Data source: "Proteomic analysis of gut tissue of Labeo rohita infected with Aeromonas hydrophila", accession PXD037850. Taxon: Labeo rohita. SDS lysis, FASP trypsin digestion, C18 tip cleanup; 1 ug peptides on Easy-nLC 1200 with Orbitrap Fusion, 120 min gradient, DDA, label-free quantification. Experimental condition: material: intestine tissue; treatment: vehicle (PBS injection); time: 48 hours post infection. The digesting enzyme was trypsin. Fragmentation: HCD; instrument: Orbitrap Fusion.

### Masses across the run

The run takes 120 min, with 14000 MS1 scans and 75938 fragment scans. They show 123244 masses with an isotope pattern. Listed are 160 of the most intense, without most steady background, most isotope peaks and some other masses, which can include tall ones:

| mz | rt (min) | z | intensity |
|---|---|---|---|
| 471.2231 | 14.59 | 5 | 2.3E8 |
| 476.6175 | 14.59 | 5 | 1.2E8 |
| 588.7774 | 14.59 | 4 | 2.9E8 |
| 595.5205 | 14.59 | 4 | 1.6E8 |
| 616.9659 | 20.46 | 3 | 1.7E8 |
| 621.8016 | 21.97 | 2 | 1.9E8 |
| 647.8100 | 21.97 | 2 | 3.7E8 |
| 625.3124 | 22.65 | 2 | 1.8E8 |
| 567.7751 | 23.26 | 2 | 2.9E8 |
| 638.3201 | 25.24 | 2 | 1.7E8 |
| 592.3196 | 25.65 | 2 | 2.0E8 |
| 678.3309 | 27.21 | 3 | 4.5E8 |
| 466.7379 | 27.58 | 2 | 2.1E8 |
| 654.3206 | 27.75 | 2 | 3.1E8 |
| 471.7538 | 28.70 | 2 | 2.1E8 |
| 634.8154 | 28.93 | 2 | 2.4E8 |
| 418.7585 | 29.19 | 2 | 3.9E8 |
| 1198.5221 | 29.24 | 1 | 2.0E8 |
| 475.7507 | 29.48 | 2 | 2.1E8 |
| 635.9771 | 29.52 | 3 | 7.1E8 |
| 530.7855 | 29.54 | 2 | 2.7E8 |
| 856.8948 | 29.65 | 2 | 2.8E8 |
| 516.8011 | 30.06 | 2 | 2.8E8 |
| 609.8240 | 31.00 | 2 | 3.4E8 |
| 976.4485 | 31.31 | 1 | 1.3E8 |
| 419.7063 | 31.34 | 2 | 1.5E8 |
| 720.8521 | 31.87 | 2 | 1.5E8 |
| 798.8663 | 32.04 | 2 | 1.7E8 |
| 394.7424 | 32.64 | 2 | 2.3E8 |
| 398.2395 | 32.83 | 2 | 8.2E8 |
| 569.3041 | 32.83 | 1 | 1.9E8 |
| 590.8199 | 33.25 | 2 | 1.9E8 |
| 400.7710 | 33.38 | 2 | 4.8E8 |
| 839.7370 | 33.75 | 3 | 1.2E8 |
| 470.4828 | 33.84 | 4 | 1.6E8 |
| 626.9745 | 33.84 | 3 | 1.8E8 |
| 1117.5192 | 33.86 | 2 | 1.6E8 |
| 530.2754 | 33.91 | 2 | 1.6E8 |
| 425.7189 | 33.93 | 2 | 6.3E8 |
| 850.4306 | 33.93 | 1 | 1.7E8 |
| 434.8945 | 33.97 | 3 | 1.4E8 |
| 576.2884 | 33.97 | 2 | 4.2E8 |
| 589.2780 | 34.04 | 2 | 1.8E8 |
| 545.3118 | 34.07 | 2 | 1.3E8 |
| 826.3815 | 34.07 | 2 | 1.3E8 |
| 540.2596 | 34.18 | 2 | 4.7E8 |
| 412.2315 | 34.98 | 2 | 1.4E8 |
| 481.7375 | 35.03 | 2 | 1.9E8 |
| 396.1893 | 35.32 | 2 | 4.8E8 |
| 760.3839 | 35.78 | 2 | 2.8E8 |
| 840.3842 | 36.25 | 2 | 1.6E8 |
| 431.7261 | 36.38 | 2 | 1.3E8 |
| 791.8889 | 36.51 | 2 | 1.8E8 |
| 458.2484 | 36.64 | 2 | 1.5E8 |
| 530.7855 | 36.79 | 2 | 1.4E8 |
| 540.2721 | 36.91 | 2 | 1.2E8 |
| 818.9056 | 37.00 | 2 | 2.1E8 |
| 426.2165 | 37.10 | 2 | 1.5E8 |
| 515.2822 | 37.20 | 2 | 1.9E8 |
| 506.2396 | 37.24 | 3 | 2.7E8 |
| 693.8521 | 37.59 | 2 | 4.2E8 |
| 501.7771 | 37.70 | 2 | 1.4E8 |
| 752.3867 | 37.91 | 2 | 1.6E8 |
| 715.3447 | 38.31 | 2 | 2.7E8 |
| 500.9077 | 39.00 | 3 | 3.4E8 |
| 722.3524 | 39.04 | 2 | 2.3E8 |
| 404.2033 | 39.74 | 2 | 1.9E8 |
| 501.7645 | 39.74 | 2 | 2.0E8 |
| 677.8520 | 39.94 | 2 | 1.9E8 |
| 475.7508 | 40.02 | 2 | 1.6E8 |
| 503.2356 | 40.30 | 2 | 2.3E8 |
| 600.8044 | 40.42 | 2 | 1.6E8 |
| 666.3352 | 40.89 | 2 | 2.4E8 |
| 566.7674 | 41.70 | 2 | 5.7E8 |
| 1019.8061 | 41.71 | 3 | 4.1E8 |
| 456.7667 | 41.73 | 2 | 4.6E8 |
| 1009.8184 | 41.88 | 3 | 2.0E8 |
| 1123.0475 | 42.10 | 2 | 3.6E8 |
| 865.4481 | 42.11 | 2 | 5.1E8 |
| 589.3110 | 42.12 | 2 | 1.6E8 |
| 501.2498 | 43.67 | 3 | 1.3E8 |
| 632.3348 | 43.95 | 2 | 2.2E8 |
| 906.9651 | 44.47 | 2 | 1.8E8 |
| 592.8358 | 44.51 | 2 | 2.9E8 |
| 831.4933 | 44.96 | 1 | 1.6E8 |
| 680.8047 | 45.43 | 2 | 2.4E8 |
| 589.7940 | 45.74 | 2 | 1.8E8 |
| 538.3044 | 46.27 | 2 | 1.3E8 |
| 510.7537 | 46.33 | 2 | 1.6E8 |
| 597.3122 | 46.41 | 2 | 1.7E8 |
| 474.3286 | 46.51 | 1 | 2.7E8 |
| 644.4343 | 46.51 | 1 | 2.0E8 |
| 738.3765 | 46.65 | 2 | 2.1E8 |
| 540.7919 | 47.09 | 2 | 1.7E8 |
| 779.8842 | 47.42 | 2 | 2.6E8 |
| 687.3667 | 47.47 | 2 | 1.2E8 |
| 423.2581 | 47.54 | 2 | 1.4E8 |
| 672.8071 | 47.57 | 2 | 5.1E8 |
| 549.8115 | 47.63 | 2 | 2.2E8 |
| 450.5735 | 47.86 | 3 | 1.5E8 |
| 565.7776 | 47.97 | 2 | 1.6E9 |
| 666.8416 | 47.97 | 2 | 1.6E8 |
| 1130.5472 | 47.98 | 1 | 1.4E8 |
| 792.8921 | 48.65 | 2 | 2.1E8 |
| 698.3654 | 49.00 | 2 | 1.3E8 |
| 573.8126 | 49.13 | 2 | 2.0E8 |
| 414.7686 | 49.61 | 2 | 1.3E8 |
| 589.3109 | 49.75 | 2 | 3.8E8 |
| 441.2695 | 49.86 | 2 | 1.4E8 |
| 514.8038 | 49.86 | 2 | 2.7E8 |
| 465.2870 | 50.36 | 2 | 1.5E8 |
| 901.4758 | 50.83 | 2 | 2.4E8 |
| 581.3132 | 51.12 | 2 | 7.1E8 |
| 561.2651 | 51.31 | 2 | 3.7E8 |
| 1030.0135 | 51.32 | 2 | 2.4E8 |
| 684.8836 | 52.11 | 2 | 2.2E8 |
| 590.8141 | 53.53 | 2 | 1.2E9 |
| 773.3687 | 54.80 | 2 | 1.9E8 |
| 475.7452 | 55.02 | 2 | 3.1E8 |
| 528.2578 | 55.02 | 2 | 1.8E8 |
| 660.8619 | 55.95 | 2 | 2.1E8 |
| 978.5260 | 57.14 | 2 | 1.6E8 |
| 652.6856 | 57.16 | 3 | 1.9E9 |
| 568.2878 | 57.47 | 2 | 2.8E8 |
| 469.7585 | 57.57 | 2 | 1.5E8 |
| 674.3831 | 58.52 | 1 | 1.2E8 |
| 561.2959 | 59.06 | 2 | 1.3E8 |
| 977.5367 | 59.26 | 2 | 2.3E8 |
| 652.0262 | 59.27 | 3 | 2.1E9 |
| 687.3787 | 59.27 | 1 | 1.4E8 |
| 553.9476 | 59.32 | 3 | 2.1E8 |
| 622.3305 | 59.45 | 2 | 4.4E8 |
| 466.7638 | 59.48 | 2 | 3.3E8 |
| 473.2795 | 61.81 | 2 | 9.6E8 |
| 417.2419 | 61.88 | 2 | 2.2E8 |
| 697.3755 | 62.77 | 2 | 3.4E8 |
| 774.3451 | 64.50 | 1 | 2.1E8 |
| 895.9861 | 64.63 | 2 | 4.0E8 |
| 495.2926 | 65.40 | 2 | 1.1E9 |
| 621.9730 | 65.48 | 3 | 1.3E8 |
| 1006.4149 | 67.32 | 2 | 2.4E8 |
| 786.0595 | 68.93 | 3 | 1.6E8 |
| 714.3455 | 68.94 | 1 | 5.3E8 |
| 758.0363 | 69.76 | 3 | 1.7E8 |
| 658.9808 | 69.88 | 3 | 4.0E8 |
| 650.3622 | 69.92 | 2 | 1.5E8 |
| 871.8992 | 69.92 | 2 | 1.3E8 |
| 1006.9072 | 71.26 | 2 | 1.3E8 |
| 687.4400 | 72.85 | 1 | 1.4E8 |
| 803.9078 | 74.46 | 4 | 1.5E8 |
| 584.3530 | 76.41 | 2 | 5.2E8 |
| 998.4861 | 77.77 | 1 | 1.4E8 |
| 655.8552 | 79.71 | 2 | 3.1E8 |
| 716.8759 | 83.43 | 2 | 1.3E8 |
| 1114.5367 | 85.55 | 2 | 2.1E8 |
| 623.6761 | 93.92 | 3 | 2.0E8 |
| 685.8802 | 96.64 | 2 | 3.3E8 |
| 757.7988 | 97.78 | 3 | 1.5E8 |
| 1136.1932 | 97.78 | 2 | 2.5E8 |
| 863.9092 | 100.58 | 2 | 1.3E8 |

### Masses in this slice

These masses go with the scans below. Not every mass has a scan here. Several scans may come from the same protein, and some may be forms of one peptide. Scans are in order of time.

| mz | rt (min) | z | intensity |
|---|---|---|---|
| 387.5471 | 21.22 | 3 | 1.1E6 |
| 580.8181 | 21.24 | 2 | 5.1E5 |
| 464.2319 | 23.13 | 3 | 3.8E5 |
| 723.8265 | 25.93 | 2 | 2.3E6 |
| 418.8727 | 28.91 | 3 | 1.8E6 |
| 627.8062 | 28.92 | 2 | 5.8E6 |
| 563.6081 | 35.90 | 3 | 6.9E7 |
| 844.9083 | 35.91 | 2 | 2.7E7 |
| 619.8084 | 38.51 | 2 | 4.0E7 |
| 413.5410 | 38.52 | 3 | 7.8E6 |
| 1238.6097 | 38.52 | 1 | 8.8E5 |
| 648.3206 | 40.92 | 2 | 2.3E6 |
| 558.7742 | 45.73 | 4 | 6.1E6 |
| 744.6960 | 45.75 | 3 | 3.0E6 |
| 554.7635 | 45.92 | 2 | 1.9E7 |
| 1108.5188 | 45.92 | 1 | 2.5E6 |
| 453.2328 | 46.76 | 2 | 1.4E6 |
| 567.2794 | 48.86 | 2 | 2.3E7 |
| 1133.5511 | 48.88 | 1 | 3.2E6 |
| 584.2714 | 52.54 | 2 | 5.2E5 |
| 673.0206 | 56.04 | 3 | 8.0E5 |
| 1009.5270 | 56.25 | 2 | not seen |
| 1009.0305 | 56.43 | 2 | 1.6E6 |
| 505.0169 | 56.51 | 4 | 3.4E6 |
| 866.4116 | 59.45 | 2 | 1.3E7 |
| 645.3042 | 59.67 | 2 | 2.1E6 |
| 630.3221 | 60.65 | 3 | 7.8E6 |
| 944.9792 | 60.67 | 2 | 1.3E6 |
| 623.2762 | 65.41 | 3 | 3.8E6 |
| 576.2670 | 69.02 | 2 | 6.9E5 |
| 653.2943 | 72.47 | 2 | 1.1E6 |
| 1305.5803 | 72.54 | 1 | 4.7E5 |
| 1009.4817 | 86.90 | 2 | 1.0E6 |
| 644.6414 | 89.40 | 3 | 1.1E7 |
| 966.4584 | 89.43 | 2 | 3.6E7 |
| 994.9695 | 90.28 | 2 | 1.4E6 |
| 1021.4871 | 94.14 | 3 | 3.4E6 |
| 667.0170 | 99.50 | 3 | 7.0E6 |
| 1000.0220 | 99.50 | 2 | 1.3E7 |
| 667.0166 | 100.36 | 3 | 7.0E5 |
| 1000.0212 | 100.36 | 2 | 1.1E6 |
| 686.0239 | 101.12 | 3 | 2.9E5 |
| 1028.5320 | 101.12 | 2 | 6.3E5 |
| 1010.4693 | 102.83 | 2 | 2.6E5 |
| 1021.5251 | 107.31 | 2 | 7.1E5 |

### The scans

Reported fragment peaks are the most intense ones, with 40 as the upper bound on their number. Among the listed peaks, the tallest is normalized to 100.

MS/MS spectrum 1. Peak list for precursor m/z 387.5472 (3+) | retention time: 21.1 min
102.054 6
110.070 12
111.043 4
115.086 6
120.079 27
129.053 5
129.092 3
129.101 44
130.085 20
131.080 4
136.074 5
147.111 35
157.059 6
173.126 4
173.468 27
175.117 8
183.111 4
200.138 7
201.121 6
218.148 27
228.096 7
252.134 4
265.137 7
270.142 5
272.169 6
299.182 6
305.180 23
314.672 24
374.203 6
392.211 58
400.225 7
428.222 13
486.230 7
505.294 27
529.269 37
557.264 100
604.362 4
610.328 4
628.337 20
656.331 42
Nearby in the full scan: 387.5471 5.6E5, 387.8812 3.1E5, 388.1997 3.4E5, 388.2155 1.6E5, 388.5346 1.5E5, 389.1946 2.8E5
What each peak is: {"557.26": "b5", "392.21": "y4", "129.10": "y1-18", "656.33": "b6", "529.27": "a5", "147.11": "y1", "505.29": "y5", "218.15": "y2", "305.18": "y3", "130.09": "y1-17", "628.34": "a6", "428.22": "b4", "486.23": "int(AREE)", "400.23": "a4", "200.14": "y2-18", "374.20": "y4-18", "299.18": "b3", "102.05": "imm(E)", "115.09": "a2", "201.12": "y2-17", "604.36": "y6"}
Best match: AAREEVLSSAK 0.99

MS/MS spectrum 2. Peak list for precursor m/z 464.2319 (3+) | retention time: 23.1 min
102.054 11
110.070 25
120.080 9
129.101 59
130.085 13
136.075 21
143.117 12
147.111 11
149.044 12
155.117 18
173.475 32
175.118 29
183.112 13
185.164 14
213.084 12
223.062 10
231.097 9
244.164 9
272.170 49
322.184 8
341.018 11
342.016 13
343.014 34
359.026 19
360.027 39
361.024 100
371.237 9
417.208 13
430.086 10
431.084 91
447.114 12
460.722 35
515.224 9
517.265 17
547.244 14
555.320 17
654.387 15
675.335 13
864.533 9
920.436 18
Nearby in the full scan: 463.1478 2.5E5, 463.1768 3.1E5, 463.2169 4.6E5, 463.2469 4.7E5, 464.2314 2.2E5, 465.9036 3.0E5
What each peak is: {"460.72": "y8^2", "175.12": "y1", "920.44": "y8", "517.27": "y9^2", "547.24": "y4", "675.34": "y5", "417.21": "y7^2", "102.05": "a1", "231.10": "a2"}
Best match: EEVLSSAKENER 0.99

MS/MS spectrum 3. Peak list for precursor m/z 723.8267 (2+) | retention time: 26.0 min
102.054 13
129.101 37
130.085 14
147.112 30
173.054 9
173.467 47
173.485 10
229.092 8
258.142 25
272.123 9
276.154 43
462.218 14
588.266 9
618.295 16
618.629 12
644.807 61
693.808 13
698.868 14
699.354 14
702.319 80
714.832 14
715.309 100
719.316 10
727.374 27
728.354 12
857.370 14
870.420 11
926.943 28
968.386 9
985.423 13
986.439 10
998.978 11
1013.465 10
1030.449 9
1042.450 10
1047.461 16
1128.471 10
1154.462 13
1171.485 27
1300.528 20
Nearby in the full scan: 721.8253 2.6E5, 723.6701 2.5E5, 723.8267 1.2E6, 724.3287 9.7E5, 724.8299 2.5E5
What each peak is: {"715.31": "parent-17^2", "644.81": "y11^2", "276.15": "y2", "129.10": "y1-18", "147.11": "y1", "1171.49": "b10", "258.14": "y2-18", "1300.53": "b11", "1047.46": "y9", "130.09": "y1-17", "462.22": "y4", "857.37": "b7", "1154.46": "b10-17", "102.05": "imm(E)", "985.42": "b8", "1042.45": "b9", "719.32": "y6", "588.27": "y10^2", "1030.45": "y9-17", "272.12": "b2", "968.39": "b8-17"}
Best match: [+43.0058]-DLQGRDEQGEEK 0.85

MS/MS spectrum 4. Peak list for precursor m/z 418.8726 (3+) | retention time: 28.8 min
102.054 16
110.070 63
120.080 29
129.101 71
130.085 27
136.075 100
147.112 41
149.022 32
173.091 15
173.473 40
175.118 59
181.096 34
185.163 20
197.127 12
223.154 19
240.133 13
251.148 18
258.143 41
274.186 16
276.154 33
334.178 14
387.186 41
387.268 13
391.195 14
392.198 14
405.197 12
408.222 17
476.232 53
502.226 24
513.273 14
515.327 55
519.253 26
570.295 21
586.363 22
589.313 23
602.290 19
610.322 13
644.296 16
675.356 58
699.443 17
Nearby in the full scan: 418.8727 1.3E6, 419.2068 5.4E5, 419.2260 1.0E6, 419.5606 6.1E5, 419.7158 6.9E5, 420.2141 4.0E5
What each peak is: {"129.10": "y1-18", "476.23": "y4", "147.11": "y1", "258.14": "y2-18", "387.19": "y3-18", "276.15": "y2", "120.08": "imm(F)", "130.09": "y1-17", "519.25": "b4", "502.23": "b4-17", "589.31": "y5", "602.29": "b5-64", "102.05": "imm(E)", "391.20": "b3", "405.20": "y3"}
Best match: KFDQM[+15.9949]LAEEK 0.99

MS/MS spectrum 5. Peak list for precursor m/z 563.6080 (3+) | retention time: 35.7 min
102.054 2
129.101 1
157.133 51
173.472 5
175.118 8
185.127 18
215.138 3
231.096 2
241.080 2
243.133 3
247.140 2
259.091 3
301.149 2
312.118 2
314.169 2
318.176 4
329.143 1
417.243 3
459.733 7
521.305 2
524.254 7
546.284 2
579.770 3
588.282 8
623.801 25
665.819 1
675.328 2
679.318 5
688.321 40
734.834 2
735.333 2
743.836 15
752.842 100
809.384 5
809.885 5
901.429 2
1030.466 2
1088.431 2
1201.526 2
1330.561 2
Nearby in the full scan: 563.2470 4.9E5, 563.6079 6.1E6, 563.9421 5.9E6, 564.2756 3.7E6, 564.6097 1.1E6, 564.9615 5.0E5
What each peak is: {"752.84": "y12^2", "157.13": "a2", "688.32": "y11^2", "623.80": "y10^2", "185.13": "b2", "743.84": "y12-18^2", "175.12": "y1", "588.28": "y9^2", "524.25": "y8^2", "459.73": "y7^2", "809.89": "y13^2 iso1", "679.32": "y11-18^2", "809.38": "y13^2", "243.13": "int(LE)", "215.14": "int(LE-28)", "579.77": "y9-17^2", "417.24": "y3", "259.09": "int(EE)", "546.28": "y4", "241.08": "int(EE-18)", "1030.47": "y8-17", "314.17": "b3", "675.33": "y5", "231.10": "int(EE-28)", "102.05": "imm(E)", "901.43": "y7-17", "329.14": "int(EAQ)"}
Best match: ALEEAQESREELER 0.99

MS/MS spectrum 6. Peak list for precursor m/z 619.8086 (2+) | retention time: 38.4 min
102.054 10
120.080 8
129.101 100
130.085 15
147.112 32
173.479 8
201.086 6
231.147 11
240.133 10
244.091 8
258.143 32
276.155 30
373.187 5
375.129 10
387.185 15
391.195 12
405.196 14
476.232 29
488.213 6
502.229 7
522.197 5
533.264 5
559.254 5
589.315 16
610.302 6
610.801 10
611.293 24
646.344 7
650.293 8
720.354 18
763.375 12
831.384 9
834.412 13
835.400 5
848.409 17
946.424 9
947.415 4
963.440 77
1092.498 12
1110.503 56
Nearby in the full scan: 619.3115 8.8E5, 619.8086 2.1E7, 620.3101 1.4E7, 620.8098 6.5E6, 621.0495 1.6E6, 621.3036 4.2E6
Against scan 4, this peptide measures about 15.99 Da lighter. Shared peaks include scan 4's b3, y1, y2, y3, y4 and y5.
What each peak is: {"129.10": "y1-18", "963.44": "y8", "1110.50": "y9", "147.11": "y1", "258.14": "y2-18", "276.16": "y2", "476.23": "y4", "611.29": "parent-17^2", "720.35": "y6", "848.41": "y7", "589.32": "y5", "387.19": "y3-18", "130.09": "y1-17", "405.20": "y3", "834.41": "b7", "1092.50": "b9", "391.20": "b3", "763.38": "b6", "610.80": "parent-18^2", "375.13": "int(DQM)", "102.05": "imm(E)", "946.42": "b8-17", "831.38": "y7-17", "650.29": "b5", "120.08": "imm(F)", "244.09": "int(DQ)", "502.23": "b4-17", "201.09": "int(AE)", "488.21": "int(DQML)", "373.19": "b3-18", "522.20": "int(FDQM)"}
Best match: KFDQMLAEEK 0.99

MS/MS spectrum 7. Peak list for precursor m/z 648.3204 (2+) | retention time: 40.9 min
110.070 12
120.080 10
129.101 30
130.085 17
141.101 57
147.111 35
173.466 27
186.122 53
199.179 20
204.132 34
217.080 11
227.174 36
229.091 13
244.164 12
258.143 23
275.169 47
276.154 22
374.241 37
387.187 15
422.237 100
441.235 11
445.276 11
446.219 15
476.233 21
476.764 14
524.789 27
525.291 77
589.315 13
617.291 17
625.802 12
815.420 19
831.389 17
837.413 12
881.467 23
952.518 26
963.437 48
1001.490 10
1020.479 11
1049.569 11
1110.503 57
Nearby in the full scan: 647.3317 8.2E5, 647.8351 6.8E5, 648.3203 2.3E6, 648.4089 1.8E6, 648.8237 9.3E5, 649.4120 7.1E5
Against scan 6, this peptide measures about 57.02 Da heavier. Recurring here: that scan's y1, y2, y4, y5, y8 and y9.
What each peak is: {"1110.50": "y9", "186.12": "b1", "963.44": "y8", "147.11": "y1", "129.10": "y1-18", "258.14": "y2-18", "276.15": "y2", "476.23": "y4", "831.39": "y7-17", "130.09": "y1-17", "387.19": "y3-18", "446.22": "b7^2", "589.32": "y5", "1020.48": "b8", "120.08": "imm(F)"}
Best match: [+57.0215]-KFDQMLAEEK 0.70 or K[+57.0215]FDQMLAEEK 0.20
Too few site-determining ions to place the modification firmly.

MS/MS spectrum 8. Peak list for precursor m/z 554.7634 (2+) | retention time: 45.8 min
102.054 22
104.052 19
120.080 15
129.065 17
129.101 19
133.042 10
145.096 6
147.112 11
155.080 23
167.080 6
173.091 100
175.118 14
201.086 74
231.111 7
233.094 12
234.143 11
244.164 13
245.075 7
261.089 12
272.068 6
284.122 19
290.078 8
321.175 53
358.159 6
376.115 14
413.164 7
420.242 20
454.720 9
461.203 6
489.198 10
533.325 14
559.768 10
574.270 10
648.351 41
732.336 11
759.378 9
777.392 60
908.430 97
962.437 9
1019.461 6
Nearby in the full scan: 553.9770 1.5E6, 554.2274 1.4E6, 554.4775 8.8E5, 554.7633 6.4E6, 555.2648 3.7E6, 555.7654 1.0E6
What each peak is: {"173.09": "a2", "908.43": "y8", "201.09": "b2", "777.39": "y7", "321.18": "y3", "648.35": "y6", "102.05": "imm(E)", "420.24": "y4", "129.10": "y1-18", "104.05": "imm(M)", "376.12": "int(MED)", "533.33": "y5", "261.09": "int(EM)", "233.09": "int(EM-28)", "234.14": "y2", "147.11": "y1", "489.20": "int(MEDL)", "454.72": "y8^2", "759.38": "y7-18", "245.08": "int(ED)", "358.16": "int(EDL)", "1019.46": "y9-18"}
Best match: AEMEDLVSSK 0.99

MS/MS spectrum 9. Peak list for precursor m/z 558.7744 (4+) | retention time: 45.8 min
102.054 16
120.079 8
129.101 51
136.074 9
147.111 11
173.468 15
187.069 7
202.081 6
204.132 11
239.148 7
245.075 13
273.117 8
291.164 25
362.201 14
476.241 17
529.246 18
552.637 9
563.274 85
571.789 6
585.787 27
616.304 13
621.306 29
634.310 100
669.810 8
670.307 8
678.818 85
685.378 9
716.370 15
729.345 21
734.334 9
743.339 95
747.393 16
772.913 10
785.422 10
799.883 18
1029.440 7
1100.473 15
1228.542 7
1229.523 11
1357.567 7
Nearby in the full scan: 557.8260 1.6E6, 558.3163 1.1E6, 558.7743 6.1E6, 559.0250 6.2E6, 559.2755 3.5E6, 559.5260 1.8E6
What each peak is: {"634.31": "y7", "743.34": "b13^2", "563.27": "y6", "678.82": "b12^2", "129.10": "y1-18", "621.31": "b11^2", "585.79": "b10^2", "291.16": "y3", "799.88": "b14^2", "529.25": "b9^2", "476.24": "y5", "102.05": "imm(E)", "747.39": "y8", "362.20": "y4", "245.08": "int(DE)", "616.30": "y7-18", "147.11": "y1", "204.13": "y2", "734.33": "b13-18^2", "670.31": "b12-17^2", "669.81": "b12-18^2", "120.08": "b2-18^2", "273.12": "int(ASN)", "239.15": "b2-18", "187.07": "int(AD)", "202.08": "int(SN)"}
Best match: KQAEAERDELADELASNASGK 0.99

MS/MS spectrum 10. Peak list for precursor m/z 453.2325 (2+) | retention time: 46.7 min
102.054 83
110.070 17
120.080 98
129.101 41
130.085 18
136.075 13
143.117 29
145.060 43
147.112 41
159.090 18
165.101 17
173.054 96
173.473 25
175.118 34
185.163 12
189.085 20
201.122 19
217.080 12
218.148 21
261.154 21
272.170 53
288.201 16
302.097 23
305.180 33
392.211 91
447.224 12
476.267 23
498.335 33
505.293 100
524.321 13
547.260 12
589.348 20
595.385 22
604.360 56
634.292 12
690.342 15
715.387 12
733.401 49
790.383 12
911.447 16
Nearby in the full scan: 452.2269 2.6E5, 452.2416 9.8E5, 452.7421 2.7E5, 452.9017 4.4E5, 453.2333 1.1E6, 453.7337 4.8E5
Against scan 1, this peptide measures about 255.17 Da lighter. The peaks in common include scan 1's y1, y2, y3, y4, y5 and y6. Moved by the same mass: that scan's b4 to 173.05 (b1 here), b5 to 302.10 (b2 here).
What each peak is: {"505.29": "y5", "173.05": "b1", "392.21": "y4", "102.05": "imm(E)", "604.36": "y6", "733.40": "y7", "145.06": "a1", "147.11": "y1", "129.10": "y1-18", "305.18": "y3", "302.10": "b2", "218.15": "y2", "201.12": "y2-17", "130.09": "y1-17", "715.39": "y7-18"}
Best match: [+43.0058]-EEVLSSAK 0.90

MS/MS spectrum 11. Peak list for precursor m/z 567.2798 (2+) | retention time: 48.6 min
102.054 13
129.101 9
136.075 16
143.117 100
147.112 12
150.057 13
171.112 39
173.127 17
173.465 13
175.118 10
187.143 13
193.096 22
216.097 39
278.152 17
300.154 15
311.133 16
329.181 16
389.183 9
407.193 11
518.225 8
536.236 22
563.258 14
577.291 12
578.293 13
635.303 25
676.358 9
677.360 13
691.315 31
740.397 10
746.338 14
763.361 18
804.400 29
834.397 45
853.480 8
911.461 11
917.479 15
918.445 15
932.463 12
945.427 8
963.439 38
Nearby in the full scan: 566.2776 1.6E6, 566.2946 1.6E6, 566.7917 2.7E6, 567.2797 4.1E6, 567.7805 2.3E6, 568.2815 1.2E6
What each peak is: {"143.12": "a2", "834.40": "y7", "171.11": "b2", "963.44": "y8", "635.30": "y5", "536.24": "y4", "763.36": "y6", "278.15": "y2", "300.15": "b3", "746.34": "y6-17", "102.05": "imm(E)", "147.11": "y1", "407.19": "y3", "129.10": "y1-18", "389.18": "y3-18", "945.43": "y8-18", "518.23": "y4-18"}
Best match: GLEAQVEEMK 0.99
Probable second peptide in the scan: TNLLQVC[+57.0215]ER [z=2] - y1 175.12, b2 216.10, b3 329.18, y4 563.26, y5 691.32, y6 804.40, y7 917.48

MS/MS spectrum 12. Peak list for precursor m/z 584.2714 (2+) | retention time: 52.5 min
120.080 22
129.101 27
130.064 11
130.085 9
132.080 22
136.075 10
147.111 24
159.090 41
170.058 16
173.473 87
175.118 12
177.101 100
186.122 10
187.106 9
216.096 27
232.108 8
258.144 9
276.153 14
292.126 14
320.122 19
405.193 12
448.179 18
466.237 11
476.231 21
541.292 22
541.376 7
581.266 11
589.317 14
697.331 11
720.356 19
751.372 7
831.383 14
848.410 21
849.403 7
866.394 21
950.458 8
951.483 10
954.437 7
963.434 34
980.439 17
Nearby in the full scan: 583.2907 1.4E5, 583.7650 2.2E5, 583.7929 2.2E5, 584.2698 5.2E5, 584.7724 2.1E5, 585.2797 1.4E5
Against scan 6, this peptide measures about 71.07 Da lighter. The peaks in common include scan 6's y1, y2, y3, y4, y5, y6, y7 and y8. Moved by the same mass: that scan's b3 to 320.12 (b2 here).
What each peak is: {"177.10": "a1", "963.43": "y8", "129.10": "y1-18", "147.11": "y1", "120.08": "imm(F)", "848.41": "y7", "476.23": "y4", "720.36": "y6", "320.12": "b2", "448.18": "b3", "276.15": "y2", "831.38": "y7-17", "292.13": "a2", "589.32": "y5", "405.19": "y3", "130.09": "y1-17", "258.14": "y2-18"}
Best match: [+57.0215]-FDQMLAEEK 0.90

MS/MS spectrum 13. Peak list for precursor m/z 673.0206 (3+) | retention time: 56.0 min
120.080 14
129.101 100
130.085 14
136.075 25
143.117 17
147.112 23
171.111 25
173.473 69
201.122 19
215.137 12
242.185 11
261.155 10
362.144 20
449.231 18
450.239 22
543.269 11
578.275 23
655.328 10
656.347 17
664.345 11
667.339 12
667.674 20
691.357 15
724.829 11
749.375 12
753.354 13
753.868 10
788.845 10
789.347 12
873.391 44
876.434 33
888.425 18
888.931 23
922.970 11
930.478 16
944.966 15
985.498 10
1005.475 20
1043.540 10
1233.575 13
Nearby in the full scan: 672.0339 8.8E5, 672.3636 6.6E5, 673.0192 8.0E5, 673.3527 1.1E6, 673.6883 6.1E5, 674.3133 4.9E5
What each peak is: {"129.10": "y1-18", "876.43": "y8", "578.28": "y5", "147.11": "y1", "888.93": "y16^2 iso1", "450.24": "b8^2", "667.67": "parent-17^3 iso1", "1005.48": "y9", "888.43": "y16^2", "449.23": "y4", "656.35": "b6", "691.36": "y6", "944.97": "y17^2", "130.09": "y1-17", "1233.58": "y11", "667.34": "parent-17^3", "543.27": "b5", "242.19": "b2", "655.33": "b12-17^2", "261.16": "y2"}
Best match: KLEGDIKDLEGQIETSNK 0.99

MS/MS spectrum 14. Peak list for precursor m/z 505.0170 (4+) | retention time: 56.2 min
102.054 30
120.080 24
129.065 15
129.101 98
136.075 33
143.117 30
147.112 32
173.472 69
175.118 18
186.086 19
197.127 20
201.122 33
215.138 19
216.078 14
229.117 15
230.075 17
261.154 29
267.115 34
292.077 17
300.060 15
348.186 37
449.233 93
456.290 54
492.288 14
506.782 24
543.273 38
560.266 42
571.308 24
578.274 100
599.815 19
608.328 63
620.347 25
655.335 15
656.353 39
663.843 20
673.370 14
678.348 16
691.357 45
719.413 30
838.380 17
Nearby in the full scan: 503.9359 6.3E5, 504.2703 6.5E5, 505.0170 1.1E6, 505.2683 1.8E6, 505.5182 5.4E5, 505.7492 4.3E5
The same neutral mass as scan 13, at another charge and at about the same time. The peaks in common include that scan's b5, b6, y1, y2, y4, y5 and y6.
What each peak is: {"578.27": "y5", "129.10": "y1-18", "449.23": "y4", "691.36": "y6", "560.27": "y5-18", "656.35": "b6", "543.27": "b5", "348.19": "y3", "201.12": "int(DI-28)", "147.11": "y1", "102.05": "imm(E)", "261.15": "y2", "506.78": "b9^2", "571.31": "b10^2", "663.84": "b12^2", "599.82": "b11^2", "186.09": "int(GQ)", "655.34": "b12-17^2", "229.12": "int(DI)"}
Best match: KLEGDIKDLEGQIETSNK 0.99

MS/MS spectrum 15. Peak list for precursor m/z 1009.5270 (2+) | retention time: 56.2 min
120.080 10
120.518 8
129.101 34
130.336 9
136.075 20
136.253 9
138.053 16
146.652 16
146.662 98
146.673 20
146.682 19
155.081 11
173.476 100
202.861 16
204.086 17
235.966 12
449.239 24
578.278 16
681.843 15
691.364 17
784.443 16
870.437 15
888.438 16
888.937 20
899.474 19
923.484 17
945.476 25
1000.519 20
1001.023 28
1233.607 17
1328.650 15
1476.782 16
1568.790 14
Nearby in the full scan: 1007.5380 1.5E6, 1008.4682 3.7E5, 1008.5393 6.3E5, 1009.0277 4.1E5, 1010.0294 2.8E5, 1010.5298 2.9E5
What each peak is: {"129.10": "y1-18", "1001.02": "parent-17^2 iso1", "449.24": "y4", "1000.52": "parent-17^2", "888.94": "y16^2 iso1", "899.47": "b8", "691.36": "y6", "1233.61": "y11", "888.44": "y16^2", "578.28": "y5", "784.44": "b7", "870.44": "b16-17^2", "1568.79": "b14"}
Best match: KLEGDIKDLEGQIETSNK picked at isotope +1 0.90

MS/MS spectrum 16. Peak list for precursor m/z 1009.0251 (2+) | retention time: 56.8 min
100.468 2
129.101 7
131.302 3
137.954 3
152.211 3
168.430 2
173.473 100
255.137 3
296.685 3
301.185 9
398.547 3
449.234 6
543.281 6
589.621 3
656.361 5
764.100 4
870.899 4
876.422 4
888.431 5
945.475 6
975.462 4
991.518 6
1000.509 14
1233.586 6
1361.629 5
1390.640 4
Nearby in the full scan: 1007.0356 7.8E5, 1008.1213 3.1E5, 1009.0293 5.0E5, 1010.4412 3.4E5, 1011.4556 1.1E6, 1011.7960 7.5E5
Same neutral mass as scan 14, in a different charge state. The peaks in common include scan 14's b5, b6 and y4.
What each peak is: {"1000.51": "parent-17^2", "129.10": "y1-18", "1233.59": "y11", "449.23": "y4", "543.28": "b5", "656.36": "b6", "888.43": "y16^2"}
Best match: KLEGDIKDLEGQIETSNK 0.90

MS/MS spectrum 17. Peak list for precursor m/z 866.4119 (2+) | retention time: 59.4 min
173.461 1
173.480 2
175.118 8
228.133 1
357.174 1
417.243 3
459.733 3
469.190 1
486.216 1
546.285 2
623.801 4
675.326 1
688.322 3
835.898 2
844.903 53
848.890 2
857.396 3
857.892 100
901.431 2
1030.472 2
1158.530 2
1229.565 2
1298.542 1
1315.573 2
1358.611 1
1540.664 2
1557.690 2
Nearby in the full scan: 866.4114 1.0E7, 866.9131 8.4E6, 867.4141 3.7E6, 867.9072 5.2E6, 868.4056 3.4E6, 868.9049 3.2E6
Against scan 5, this peptide measures about 43.01 Da heavier. The peaks in common include that scan's y1, y3, y4, y5, y7^2, y10^2 and y11^2. Moved by the same mass: scan 5's b2 to 228.13, b3 to 357.17.
What each peak is: {"857.89": "parent-17^2", "175.12": "y1", "623.80": "y10^2", "688.32": "y11^2", "417.24": "y3", "459.73": "y7^2", "857.40": "parent-18^2", "1158.53": "y9-17", "1030.47": "y8-17", "901.43": "y7-17", "546.29": "y4", "1229.57": "y10-17", "1315.57": "b11", "1540.66": "b13-17", "1557.69": "b13", "228.13": "b2", "357.17": "b3", "1358.61": "y11-17", "675.33": "y5", "486.22": "b4", "1298.54": "b11-17"}
Best match: [+43.0058]-ALEEAQESREELER 0.85

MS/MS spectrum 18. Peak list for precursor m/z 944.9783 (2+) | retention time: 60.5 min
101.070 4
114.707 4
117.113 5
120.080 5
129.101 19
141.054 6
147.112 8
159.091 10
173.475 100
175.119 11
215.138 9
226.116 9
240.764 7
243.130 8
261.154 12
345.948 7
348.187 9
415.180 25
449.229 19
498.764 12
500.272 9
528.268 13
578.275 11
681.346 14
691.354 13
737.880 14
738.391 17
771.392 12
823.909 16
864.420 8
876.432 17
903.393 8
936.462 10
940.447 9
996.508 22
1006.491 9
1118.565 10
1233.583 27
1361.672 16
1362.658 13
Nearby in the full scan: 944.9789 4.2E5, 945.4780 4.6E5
Compared with scan 16, this peptide measures about 128.09 Da lighter. The peaks in common include scan 16's y4 and y11. Moved by the same mass: scan 16's b5 to 415.18 (b4 here), b6 to 528.27 (b5 here).
What each peak is: {"1233.58": "y11", "415.18": "b4", "996.51": "b9-17", "449.23": "y4", "129.10": "y1-18", "876.43": "y8", "823.91": "y15^2", "1361.67": "y12", "681.35": "y12^2", "737.88": "y13^2", "691.35": "y6", "528.27": "b5", "261.15": "y2", "771.39": "b7", "578.28": "y5", "1118.57": "y10", "936.46": "parent-17^2", "348.19": "y3", "215.14": "a2", "147.11": "y1", "243.13": "b2", "101.07": "imm(Q)"}
Best match: LEGDIKDLEGQIETSNK 0.99

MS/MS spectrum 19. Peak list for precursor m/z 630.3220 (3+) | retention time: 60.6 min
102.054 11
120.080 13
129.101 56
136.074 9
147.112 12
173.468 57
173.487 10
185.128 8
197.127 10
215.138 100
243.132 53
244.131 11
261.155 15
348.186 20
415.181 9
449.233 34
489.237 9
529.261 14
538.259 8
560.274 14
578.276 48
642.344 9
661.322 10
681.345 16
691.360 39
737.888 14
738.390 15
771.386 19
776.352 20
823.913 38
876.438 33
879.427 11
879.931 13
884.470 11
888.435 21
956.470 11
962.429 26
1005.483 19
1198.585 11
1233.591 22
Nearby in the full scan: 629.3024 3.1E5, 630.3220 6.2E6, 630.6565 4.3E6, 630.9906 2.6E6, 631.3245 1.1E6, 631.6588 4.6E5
Same neutral mass as scan 18, in a different charge state and at about the same time. The peaks in common include scan 18's y4, y5, y6, y8, y11, y12^2, y13^2 and y15^2.
What each peak is: {"215.14": "a2", "129.10": "y1-18", "243.13": "b2", "578.28": "y5", "691.36": "y6", "823.91": "y15^2", "449.23": "y4", "876.44": "y8", "1233.59": "y11", "888.44": "y16^2", "348.19": "y3", "771.39": "b7", "1005.48": "y9", "681.35": "y12^2", "261.16": "y2", "738.39": "y13^2 iso1", "737.89": "y13^2", "879.93": "y16-18^2 iso1", "147.11": "y1", "1198.59": "b11", "102.05": "imm(E)", "884.47": "b8", "879.43": "y16-18^2", "244.13": "y2-17", "415.18": "b4"}
Best match: LEGDIKDLEGQIETSNK 0.99

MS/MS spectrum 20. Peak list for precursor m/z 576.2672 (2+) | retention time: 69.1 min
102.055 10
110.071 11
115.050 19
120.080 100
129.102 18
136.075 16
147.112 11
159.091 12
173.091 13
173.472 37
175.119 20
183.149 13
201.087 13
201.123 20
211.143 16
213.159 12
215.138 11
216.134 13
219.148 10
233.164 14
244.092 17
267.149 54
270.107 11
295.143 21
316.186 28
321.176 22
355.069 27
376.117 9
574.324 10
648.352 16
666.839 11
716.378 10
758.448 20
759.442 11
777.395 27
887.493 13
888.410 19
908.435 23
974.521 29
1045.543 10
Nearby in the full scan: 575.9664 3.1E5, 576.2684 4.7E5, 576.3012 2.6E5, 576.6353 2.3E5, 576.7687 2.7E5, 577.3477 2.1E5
Against scan 8, the neutral mass is about 43.01 Da heavier. The peaks in common include that scan's y1, y3, y6, y7 and y8. Shifted by that mass: scan 8's b2 to 244.09.
What each peak is: {"777.40": "y7", "908.44": "y8", "321.18": "y3", "115.05": "b1", "129.10": "y1-18", "244.09": "b2", "648.35": "y6", "216.13": "y2-18", "147.11": "y1", "102.06": "imm(E)"}
Best match: [+43.0058]-AEMEDLVSSK 0.80

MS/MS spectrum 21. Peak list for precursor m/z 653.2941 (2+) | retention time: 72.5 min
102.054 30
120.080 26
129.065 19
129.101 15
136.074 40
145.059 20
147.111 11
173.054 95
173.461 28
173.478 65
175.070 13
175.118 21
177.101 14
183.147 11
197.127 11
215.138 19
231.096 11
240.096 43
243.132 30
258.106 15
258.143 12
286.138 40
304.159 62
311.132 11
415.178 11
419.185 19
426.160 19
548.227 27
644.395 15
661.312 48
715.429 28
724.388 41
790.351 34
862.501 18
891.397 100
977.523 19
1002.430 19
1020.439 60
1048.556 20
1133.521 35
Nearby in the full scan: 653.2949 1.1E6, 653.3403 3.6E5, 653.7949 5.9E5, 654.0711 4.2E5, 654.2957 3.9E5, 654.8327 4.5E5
What each peak is: {"891.40": "y7", "173.05": "b1", "304.16": "y2", "1020.44": "y8", "661.31": "y5", "286.14": "b2", "1133.52": "y9", "790.35": "y6", "102.05": "imm(E)", "243.13": "int(LE)", "548.23": "y4", "175.12": "y1", "145.06": "a1", "215.14": "int(LE-28)", "419.19": "y3", "258.14": "a2", "415.18": "b3", "231.10": "int(ET)"}
Best match: [+43.0058]-ELETELEDER 0.90

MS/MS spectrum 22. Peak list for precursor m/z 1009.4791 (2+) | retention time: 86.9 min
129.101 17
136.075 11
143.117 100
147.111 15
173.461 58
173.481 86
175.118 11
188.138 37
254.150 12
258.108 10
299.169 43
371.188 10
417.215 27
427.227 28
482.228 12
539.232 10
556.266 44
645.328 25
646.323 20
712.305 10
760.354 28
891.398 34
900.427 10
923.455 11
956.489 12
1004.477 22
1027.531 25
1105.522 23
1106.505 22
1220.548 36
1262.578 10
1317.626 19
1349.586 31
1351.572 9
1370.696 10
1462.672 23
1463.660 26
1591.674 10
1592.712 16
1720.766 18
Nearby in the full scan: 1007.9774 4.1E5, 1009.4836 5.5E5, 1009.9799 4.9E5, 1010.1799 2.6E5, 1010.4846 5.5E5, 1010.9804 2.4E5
What each peak is: {"143.12": "a1", "556.27": "b4", "299.17": "b2", "1220.55": "y10", "891.40": "y7", "1349.59": "y11", "760.35": "y6", "427.23": "b3", "417.22": "y3", "645.33": "y5", "1462.67": "y12", "1105.52": "y9", "1004.48": "y8", "175.12": "y1", "371.19": "int(QEL)", "258.11": "int(QE)"}
Best match: [+57.0215]-LQQELEDTLMDLDNQR 0.70

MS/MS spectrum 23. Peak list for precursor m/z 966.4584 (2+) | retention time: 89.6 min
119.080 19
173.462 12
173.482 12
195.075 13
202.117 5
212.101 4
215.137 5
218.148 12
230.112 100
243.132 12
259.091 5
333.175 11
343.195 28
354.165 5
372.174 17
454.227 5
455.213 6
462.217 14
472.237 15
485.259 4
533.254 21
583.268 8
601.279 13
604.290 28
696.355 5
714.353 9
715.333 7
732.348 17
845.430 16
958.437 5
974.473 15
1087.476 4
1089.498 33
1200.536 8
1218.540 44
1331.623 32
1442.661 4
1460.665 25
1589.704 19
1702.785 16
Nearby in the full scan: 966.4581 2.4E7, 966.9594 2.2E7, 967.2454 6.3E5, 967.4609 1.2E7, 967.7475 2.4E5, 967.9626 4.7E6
What each peak is: {"230.11": "b2", "1218.54": "y11", "1089.50": "y10", "1331.62": "y12", "604.29": "y6", "343.20": "b3", "1460.67": "y13", "533.25": "y5", "1589.70": "y14", "732.35": "y7", "372.17": "int(LEE)", "845.43": "y8", "1702.79": "y15", "472.24": "b4", "974.47": "y9", "462.22": "y4", "601.28": "b5", "243.13": "int(LE)", "218.15": "y2", "333.18": "y3", "1200.54": "y11-18", "583.27": "b5-18", "455.21": "b4-17", "454.23": "b4-18", "354.17": "int(LEE-18)", "696.36": "b6-18", "215.14": "int(LE-28)", "202.12": "a2", "259.09": "int(EE)", "958.44": "b8", "212.10": "b2-18", "1087.48": "b9", "485.26": "int(LEEL)", "1442.66": "y13-18"}
Best match: TQLEELEDELQAAEDAK 0.99

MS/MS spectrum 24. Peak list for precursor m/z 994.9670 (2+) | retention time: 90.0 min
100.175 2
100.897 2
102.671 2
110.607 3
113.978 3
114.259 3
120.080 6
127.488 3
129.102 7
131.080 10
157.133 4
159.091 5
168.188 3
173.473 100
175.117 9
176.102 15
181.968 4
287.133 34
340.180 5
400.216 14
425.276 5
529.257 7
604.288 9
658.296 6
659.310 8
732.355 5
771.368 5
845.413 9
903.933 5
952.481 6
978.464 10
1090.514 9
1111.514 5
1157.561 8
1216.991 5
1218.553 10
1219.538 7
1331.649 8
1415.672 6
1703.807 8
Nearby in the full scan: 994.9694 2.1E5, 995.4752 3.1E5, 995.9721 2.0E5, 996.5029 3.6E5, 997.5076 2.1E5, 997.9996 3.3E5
What each peak is: {"287.13": "b2", "400.22": "b3", "1218.55": "y11", "131.08": "a1", "604.29": "y6", "1331.65": "y12", "129.10": "y1-18", "529.26": "b4", "658.30": "b5", "771.37": "b6", "732.36": "y7"}
Best match: [+57.0215]-TQLEELEDELQAAEDAK 0.40

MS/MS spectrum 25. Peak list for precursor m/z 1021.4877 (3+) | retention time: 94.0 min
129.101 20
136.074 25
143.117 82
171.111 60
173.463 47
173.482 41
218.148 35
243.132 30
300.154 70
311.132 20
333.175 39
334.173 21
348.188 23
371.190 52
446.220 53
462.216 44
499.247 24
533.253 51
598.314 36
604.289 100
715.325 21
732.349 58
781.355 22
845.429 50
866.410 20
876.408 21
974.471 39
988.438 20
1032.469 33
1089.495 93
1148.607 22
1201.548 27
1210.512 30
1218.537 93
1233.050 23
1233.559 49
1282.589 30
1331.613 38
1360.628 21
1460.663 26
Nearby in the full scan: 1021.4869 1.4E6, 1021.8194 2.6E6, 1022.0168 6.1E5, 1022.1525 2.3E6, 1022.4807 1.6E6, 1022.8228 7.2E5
Against scan 23, the neutral mass is about 1130.54 Da heavier. Recurring here: scan 23's y6, y7, y8, y9, y10, y11, y12 and y13. Moved by the same mass: scan 23's b2 to 1360.63 (b12 here).
What each peak is: {"604.29": "y6", "1218.54": "y11", "1089.50": "y10", "143.12": "a2", "300.15": "b3", "171.11": "b2", "732.35": "y7", "371.19": "b4", "533.25": "y5", "845.43": "y8", "1233.56": "y21^2 iso1", "462.22": "y4", "974.47": "y9", "333.18": "y3", "1331.61": "y12", "598.31": "b6", "218.15": "y2", "243.13": "int(LE)", "1282.59": "y22^2", "1460.66": "y13", "499.25": "b5", "1233.05": "y21^2", "715.33": "y7-17", "1360.63": "b12", "866.41": "b15^2", "129.10": "y1-18"}
Best match: GLEAQVEEM[+15.9949]KTQLEELEDELQAAEDAK 0.99

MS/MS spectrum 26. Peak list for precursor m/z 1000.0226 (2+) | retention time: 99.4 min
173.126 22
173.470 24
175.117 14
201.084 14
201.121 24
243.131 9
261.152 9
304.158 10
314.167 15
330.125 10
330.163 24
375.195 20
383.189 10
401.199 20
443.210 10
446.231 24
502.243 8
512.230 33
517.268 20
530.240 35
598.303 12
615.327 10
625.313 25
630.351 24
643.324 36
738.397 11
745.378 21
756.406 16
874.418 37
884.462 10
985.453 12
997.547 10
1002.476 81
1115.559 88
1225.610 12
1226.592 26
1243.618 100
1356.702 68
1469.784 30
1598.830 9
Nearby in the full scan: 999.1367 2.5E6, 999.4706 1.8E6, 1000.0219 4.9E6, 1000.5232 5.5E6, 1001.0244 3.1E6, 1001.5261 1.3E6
What each peak is: {"1243.62": "y11", "1115.56": "y10", "1002.48": "y9", "1356.70": "y12", "874.42": "y8", "643.32": "b6", "530.24": "b5", "512.23": "b5-18", "1469.78": "y13", "1226.59": "y11-17", "625.31": "b6-18", "330.16": "b3", "201.12": "b2", "446.23": "y4", "630.35": "y6", "173.13": "a2", "745.38": "y7", "375.20": "y3", "517.27": "y5", "401.20": "b4", "756.41": "b7", "314.17": "int(LEA)", "175.12": "y1", "201.08": "int(EA)", "985.45": "y9-17", "1225.61": "y11-18", "738.40": "b7-18", "330.13": "int(EAE)", "884.46": "b8", "383.19": "b4-18", "997.55": "b9", "615.33": "a6", "304.16": "y2", "443.21": "int(LEAE)", "243.13": "int(LE)", "1598.83": "y14", "502.24": "a5"}
Best match: SLEAELLQLQEDLAAAER 0.99

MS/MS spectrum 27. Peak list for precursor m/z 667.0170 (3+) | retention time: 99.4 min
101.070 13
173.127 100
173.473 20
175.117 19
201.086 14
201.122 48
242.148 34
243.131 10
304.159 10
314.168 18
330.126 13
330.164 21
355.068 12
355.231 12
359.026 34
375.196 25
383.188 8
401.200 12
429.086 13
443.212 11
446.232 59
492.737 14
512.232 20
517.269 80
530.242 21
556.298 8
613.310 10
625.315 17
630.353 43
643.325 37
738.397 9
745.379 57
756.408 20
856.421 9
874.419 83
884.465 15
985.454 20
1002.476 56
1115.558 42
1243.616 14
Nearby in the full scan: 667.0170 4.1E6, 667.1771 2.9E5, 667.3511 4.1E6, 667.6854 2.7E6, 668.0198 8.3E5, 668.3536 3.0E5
The same neutral mass as scan 26, at another charge and at about the same time. The peaks in common include scan 26's y4, y5, y6, y7, y8, y9, y10 and y11.
What each peak is: {"173.13": "a2", "874.42": "y8", "517.27": "y5", "446.23": "y4", "745.38": "y7", "1002.48": "y9", "201.12": "b2", "630.35": "y6", "1115.56": "y10", "643.33": "b6", "242.15": "int(LQ)", "375.20": "y3", "330.16": "b3", "530.24": "b5", "756.41": "b7", "985.45": "y9-17", "512.23": "b5-18", "175.12": "y1", "314.17": "int(LEA)", "625.32": "b6-18", "884.47": "b8", "492.74": "y9-18^2", "1243.62": "y11", "201.09": "int(EA)", "101.07": "imm(Q)", "330.13": "int(EAE)", "355.23": "int(LLQ)", "401.20": "b4", "443.21": "int(LEAE)", "243.13": "int(LE)", "613.31": "y11-18^2", "304.16": "y2", "738.40": "b7-18", "383.19": "b4-18"}
Best match: SLEAELLQLQEDLAAAER 0.99

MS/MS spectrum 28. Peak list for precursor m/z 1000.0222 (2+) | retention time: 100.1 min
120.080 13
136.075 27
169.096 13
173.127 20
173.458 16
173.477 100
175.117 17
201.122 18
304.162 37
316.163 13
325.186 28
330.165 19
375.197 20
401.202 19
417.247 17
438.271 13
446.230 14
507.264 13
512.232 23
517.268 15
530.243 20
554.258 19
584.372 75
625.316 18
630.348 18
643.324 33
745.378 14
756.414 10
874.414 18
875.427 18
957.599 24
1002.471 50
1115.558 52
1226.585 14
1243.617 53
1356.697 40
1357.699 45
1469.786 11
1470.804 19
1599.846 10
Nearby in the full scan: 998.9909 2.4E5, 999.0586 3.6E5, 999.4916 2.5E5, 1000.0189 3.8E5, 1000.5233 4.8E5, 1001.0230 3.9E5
Same neutral mass as scan 27, at another charge. Recurring here: scan 27's y4, y5, y6, y7, y8, y9, y10 and y11.
What each peak is: {"1243.62": "y11", "1115.56": "y10", "1002.47": "y9", "1357.70": "y12 iso1", "1356.70": "y12", "304.16": "y2", "643.32": "b6", "512.23": "b5-18", "530.24": "b5", "375.20": "y3", "173.13": "a2", "330.17": "b3", "401.20": "b4", "630.35": "y6", "201.12": "b2", "625.32": "b6-18", "874.41": "y8", "175.12": "y1", "517.27": "y5", "1226.59": "y11-17", "745.38": "y7", "446.23": "y4", "1469.79": "y13", "756.41": "b7"}
Best match: SLEAELLQLQEDLAAAER 0.99

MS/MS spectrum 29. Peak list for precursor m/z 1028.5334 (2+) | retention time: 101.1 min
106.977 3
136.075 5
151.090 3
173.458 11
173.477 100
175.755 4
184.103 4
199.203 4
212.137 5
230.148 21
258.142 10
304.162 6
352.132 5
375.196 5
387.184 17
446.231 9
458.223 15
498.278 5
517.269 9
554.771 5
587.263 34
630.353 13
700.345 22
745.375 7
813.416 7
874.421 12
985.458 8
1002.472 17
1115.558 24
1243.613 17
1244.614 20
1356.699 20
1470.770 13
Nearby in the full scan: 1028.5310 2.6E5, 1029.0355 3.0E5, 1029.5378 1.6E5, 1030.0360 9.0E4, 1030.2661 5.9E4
Against scan 26, this peptide measures about 57.02 Da heavier. Recurring here: scan 26's y5, y6, y7, y8, y9, y10, y11 and y12. Moved by the same mass: scan 26's b2 to 258.14, b3 to 387.18, b4 to 458.22, b5 to 587.26, b6 to 700.35.
What each peak is: {"587.26": "b5", "1115.56": "y10", "700.35": "b6", "230.15": "a2", "1356.70": "y12", "1244.61": "y11 iso1", "1002.47": "y9", "387.18": "b3", "1243.61": "y11", "458.22": "b4", "630.35": "y6", "874.42": "y8", "258.14": "b2", "517.27": "y5", "446.23": "y4", "985.46": "y9-17", "745.38": "y7", "304.16": "y2", "375.20": "y3"}
Best match: [+57.0215]-SLEAELLQLQEDLAAAER 0.75

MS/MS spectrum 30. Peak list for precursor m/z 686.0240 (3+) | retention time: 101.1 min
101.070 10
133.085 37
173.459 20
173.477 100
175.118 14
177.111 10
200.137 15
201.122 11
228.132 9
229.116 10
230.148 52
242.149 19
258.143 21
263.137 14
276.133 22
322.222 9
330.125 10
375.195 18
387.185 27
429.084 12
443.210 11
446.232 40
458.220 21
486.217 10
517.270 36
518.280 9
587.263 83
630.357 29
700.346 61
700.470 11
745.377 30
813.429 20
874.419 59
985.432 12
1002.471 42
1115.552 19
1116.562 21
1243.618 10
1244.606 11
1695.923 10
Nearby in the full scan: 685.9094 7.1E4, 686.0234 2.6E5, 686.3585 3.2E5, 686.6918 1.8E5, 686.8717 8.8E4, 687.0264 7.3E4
Against scan 26, this peptide measures about 57.02 Da heavier. The peaks in common include that scan's y4, y5, y6, y7, y8, y9, y10 and y11. Moved by the same mass: scan 26's b2 to 258.14, b3 to 387.19, b4 to 458.22, b5 to 587.26, b6 to 700.35.
What each peak is: {"587.26": "b5", "700.35": "b6", "874.42": "y8", "230.15": "a2", "1002.47": "y9", "446.23": "y4", "517.27": "y5", "745.38": "y7", "630.36": "y6", "387.19": "b3", "458.22": "b4", "258.14": "b2", "1116.56": "y10 iso1", "813.43": "b7", "242.15": "int(LQ)", "1115.55": "y10", "375.20": "y3", "175.12": "y1", "201.12": "int(DL-28)", "443.21": "int(LEAE)", "229.12": "int(DL)", "1243.62": "y11", "486.22": "int(LQED)", "101.07": "imm(Q)", "330.13": "int(EAE)"}
Best match: [+57.0215]-SLEAELLQLQEDLAAAER 0.70

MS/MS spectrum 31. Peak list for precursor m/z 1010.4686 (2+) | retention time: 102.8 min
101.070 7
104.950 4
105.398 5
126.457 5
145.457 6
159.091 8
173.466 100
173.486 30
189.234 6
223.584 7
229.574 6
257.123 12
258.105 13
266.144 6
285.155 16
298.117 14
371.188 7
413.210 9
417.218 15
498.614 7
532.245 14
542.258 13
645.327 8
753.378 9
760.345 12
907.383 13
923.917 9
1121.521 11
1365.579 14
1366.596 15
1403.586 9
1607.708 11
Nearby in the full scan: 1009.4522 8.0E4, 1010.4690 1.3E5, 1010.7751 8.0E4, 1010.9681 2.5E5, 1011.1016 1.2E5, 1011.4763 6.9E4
What each peak is: {"285.16": "b2", "417.22": "y3", "1365.58": "y11", "532.25": "y4", "542.26": "b4", "907.38": "y7", "760.35": "y6", "1607.71": "y13", "1121.52": "y9", "413.21": "b3", "923.92": "y15-17^2", "645.33": "y5", "371.19": "int(QEL)", "101.07": "imm(Q)"}
Best match: [+43.0058]-LQQELEDTLM[+15.9949]DLDNQR 0.85

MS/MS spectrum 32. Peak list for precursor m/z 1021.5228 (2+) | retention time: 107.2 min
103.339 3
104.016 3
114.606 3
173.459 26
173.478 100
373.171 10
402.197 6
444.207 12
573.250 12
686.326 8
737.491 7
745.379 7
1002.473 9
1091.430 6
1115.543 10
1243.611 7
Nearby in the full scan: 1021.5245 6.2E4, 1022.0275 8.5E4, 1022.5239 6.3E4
What each peak is: {"573.25": "b5", "444.21": "b4", "373.17": "b3", "1115.54": "y10", "1002.47": "y9", "686.33": "b6", "1243.61": "y11", "745.38": "y7"}
Best match: [+43.0058]-SLEAELLQLQEDLAAAER 0.40

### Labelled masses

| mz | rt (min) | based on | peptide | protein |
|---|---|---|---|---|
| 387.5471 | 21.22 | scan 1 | AAREEVLSSAK | Myosin-11-like isoform X1 (A0A498NNZ3) |
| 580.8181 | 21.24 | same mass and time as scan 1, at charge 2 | AAREEVLSSAK | Myosin-11-like isoform X1 (A0A498NNZ3) |
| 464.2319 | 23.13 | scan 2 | EEVLSSAKENER | Myosin-11-like isoform X1 (A0A498NNZ3) |
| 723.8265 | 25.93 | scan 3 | [+43.0058]-DLQGRDEQGEEK | Myosin-11-like isoform X1 (A0A498NNZ3) |
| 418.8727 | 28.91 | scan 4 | KFDQM[+15.9949]LAEEK | Myosin-11-like isoform X1 (A0A498NNZ3) |
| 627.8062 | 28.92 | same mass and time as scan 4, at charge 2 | KFDQM[+15.9949]LAEEK | Myosin-11-like isoform X1 (A0A498NNZ3) |
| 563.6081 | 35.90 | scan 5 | ALEEAQESREELER | Myosin-11-like isoform X1 (A0A498NNZ3) |
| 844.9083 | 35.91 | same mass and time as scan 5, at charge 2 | ALEEAQESREELER | Myosin-11-like isoform X1 (A0A498NNZ3) |
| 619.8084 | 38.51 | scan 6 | KFDQMLAEEK | Myosin-11-like isoform X1 (A0A498NNZ3) |
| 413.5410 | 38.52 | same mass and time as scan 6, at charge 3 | KFDQMLAEEK | Myosin-11-like isoform X1 (A0A498NNZ3) |
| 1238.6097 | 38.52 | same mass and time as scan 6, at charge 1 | KFDQMLAEEK | Myosin-11-like isoform X1 (A0A498NNZ3) |
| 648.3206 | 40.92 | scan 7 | [+57.0215]-KFDQMLAEEK (site uncertain) | Myosin-11-like isoform X1 (A0A498NNZ3) |
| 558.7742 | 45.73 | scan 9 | KQAEAERDELADELASNASGK | Myosin-11-like isoform X1 (A0A498NNZ3) |
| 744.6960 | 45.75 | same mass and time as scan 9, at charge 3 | KQAEAERDELADELASNASGK | Myosin-11-like isoform X1 (A0A498NNZ3) |
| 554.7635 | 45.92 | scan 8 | AEMEDLVSSK | Myosin-11-like isoform X1 (A0A498NNZ3) |
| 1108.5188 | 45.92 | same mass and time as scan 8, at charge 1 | AEMEDLVSSK | Myosin-11-like isoform X1 (A0A498NNZ3) |
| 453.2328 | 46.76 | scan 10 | [+43.0058]-EEVLSSAK | Myosin-11-like isoform X1 (A0A498NNZ3) |
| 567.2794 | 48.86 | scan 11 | GLEAQVEEMK | Myosin-11-like isoform X1 (A0A498NNZ3) |
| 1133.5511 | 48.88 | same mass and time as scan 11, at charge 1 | GLEAQVEEMK | Myosin-11-like isoform X1 (A0A498NNZ3) |
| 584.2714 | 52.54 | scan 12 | [+57.0215]-FDQMLAEEK | Myosin-11-like isoform X1 (A0A498NNZ3) |
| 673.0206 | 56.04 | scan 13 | KLEGDIKDLEGQIETSNK | Myosin-11-like isoform X1 (A0A498NNZ3) |
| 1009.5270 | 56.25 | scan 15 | KLEGDIKDLEGQIETSNK picked at isotope +1 | Myosin-11-like isoform X1 (A0A498NNZ3) |
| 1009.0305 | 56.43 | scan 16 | KLEGDIKDLEGQIETSNK | Myosin-11-like isoform X1 (A0A498NNZ3) |
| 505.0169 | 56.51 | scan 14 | KLEGDIKDLEGQIETSNK | Myosin-11-like isoform X1 (A0A498NNZ3) |
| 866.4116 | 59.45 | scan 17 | [+43.0058]-ALEEAQESREELER | Myosin-11-like isoform X1 (A0A498NNZ3) |
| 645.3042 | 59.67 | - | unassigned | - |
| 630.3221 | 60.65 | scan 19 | LEGDIKDLEGQIETSNK | Myosin-11-like isoform X1 (A0A498NNZ3) |
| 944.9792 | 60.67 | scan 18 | LEGDIKDLEGQIETSNK | Myosin-11-like isoform X1 (A0A498NNZ3) |
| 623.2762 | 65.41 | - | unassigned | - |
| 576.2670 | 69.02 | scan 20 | [+43.0058]-AEMEDLVSSK (uncertain) | Myosin-11-like isoform X1 (A0A498NNZ3), if the peptide is right |
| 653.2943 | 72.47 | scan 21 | [+43.0058]-ELETELEDER | Myosin-11-like isoform X1 (A0A498NNZ3) |
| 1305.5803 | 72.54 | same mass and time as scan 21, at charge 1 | [+43.0058]-ELETELEDER | Myosin-11-like isoform X1 (A0A498NNZ3) |
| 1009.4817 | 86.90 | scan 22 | [+57.0215]-LQQELEDTLMDLDNQR (uncertain) | Myosin-11-like isoform X1 (A0A498NNZ3), if the peptide is right |
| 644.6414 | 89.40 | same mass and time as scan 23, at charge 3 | TQLEELEDELQAAEDAK | Myosin-11-like isoform X1 (A0A498NNZ3) |
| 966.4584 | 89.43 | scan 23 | TQLEELEDELQAAEDAK | Myosin-11-like isoform X1 (A0A498NNZ3) |
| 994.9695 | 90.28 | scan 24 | [+57.0215]-TQLEELEDELQAAEDAK (only a guess) | Myosin-11-like isoform X1 (A0A498NNZ3), if the peptide is right |
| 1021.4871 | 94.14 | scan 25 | GLEAQVEEM[+15.9949]KTQLEELEDELQAAEDAK | Myosin-11-like isoform X1 (A0A498NNZ3) |
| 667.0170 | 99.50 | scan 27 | SLEAELLQLQEDLAAAER | Myosin-11-like isoform X1 (A0A498NNZ3) |
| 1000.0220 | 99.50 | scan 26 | SLEAELLQLQEDLAAAER | Myosin-11-like isoform X1 (A0A498NNZ3) |
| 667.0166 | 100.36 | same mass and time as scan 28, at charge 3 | SLEAELLQLQEDLAAAER | Myosin-11-like isoform X1 (A0A498NNZ3) |
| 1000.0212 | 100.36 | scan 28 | SLEAELLQLQEDLAAAER | Myosin-11-like isoform X1 (A0A498NNZ3) |
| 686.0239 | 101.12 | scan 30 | [+57.0215]-SLEAELLQLQEDLAAAER (uncertain) | Myosin-11-like isoform X1 (A0A498NNZ3), if the peptide is right |
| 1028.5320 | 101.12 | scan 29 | [+57.0215]-SLEAELLQLQEDLAAAER (uncertain) | Myosin-11-like isoform X1 (A0A498NNZ3), if the peptide is right |
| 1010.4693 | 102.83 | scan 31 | [+43.0058]-LQQELEDTLM[+15.9949]DLDNQR | Myosin-11-like isoform X1 (A0A498NNZ3) |
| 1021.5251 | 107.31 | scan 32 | [+43.0058]-SLEAELLQLQEDLAAAER (only a guess) | Myosin-11-like isoform X1 (A0A498NNZ3), if the peptide is right |

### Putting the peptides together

- Scans 1, 2, 3, 4, 5, 6, 7, 8, 9, 10, 11, 12, 13, 14, 15, 16, 17, 18, 19, 21, 23, 25, 26, 27, 28 and 31: 17 peptides of Myosin-11-like isoform X1 (ROHU_015601, A0A498NNZ3). These scans cover residues 1301-1316, 1328-1337, 1367-1380, 1387-1396, 1412-1438, 1455-1466, 1476-1485, 1497-1514, 1542-1556, 1560-1577 and 1580-1600 of its 1816 residues. Scans 20, 22, 24, 29, 30 and 32 may belong here too.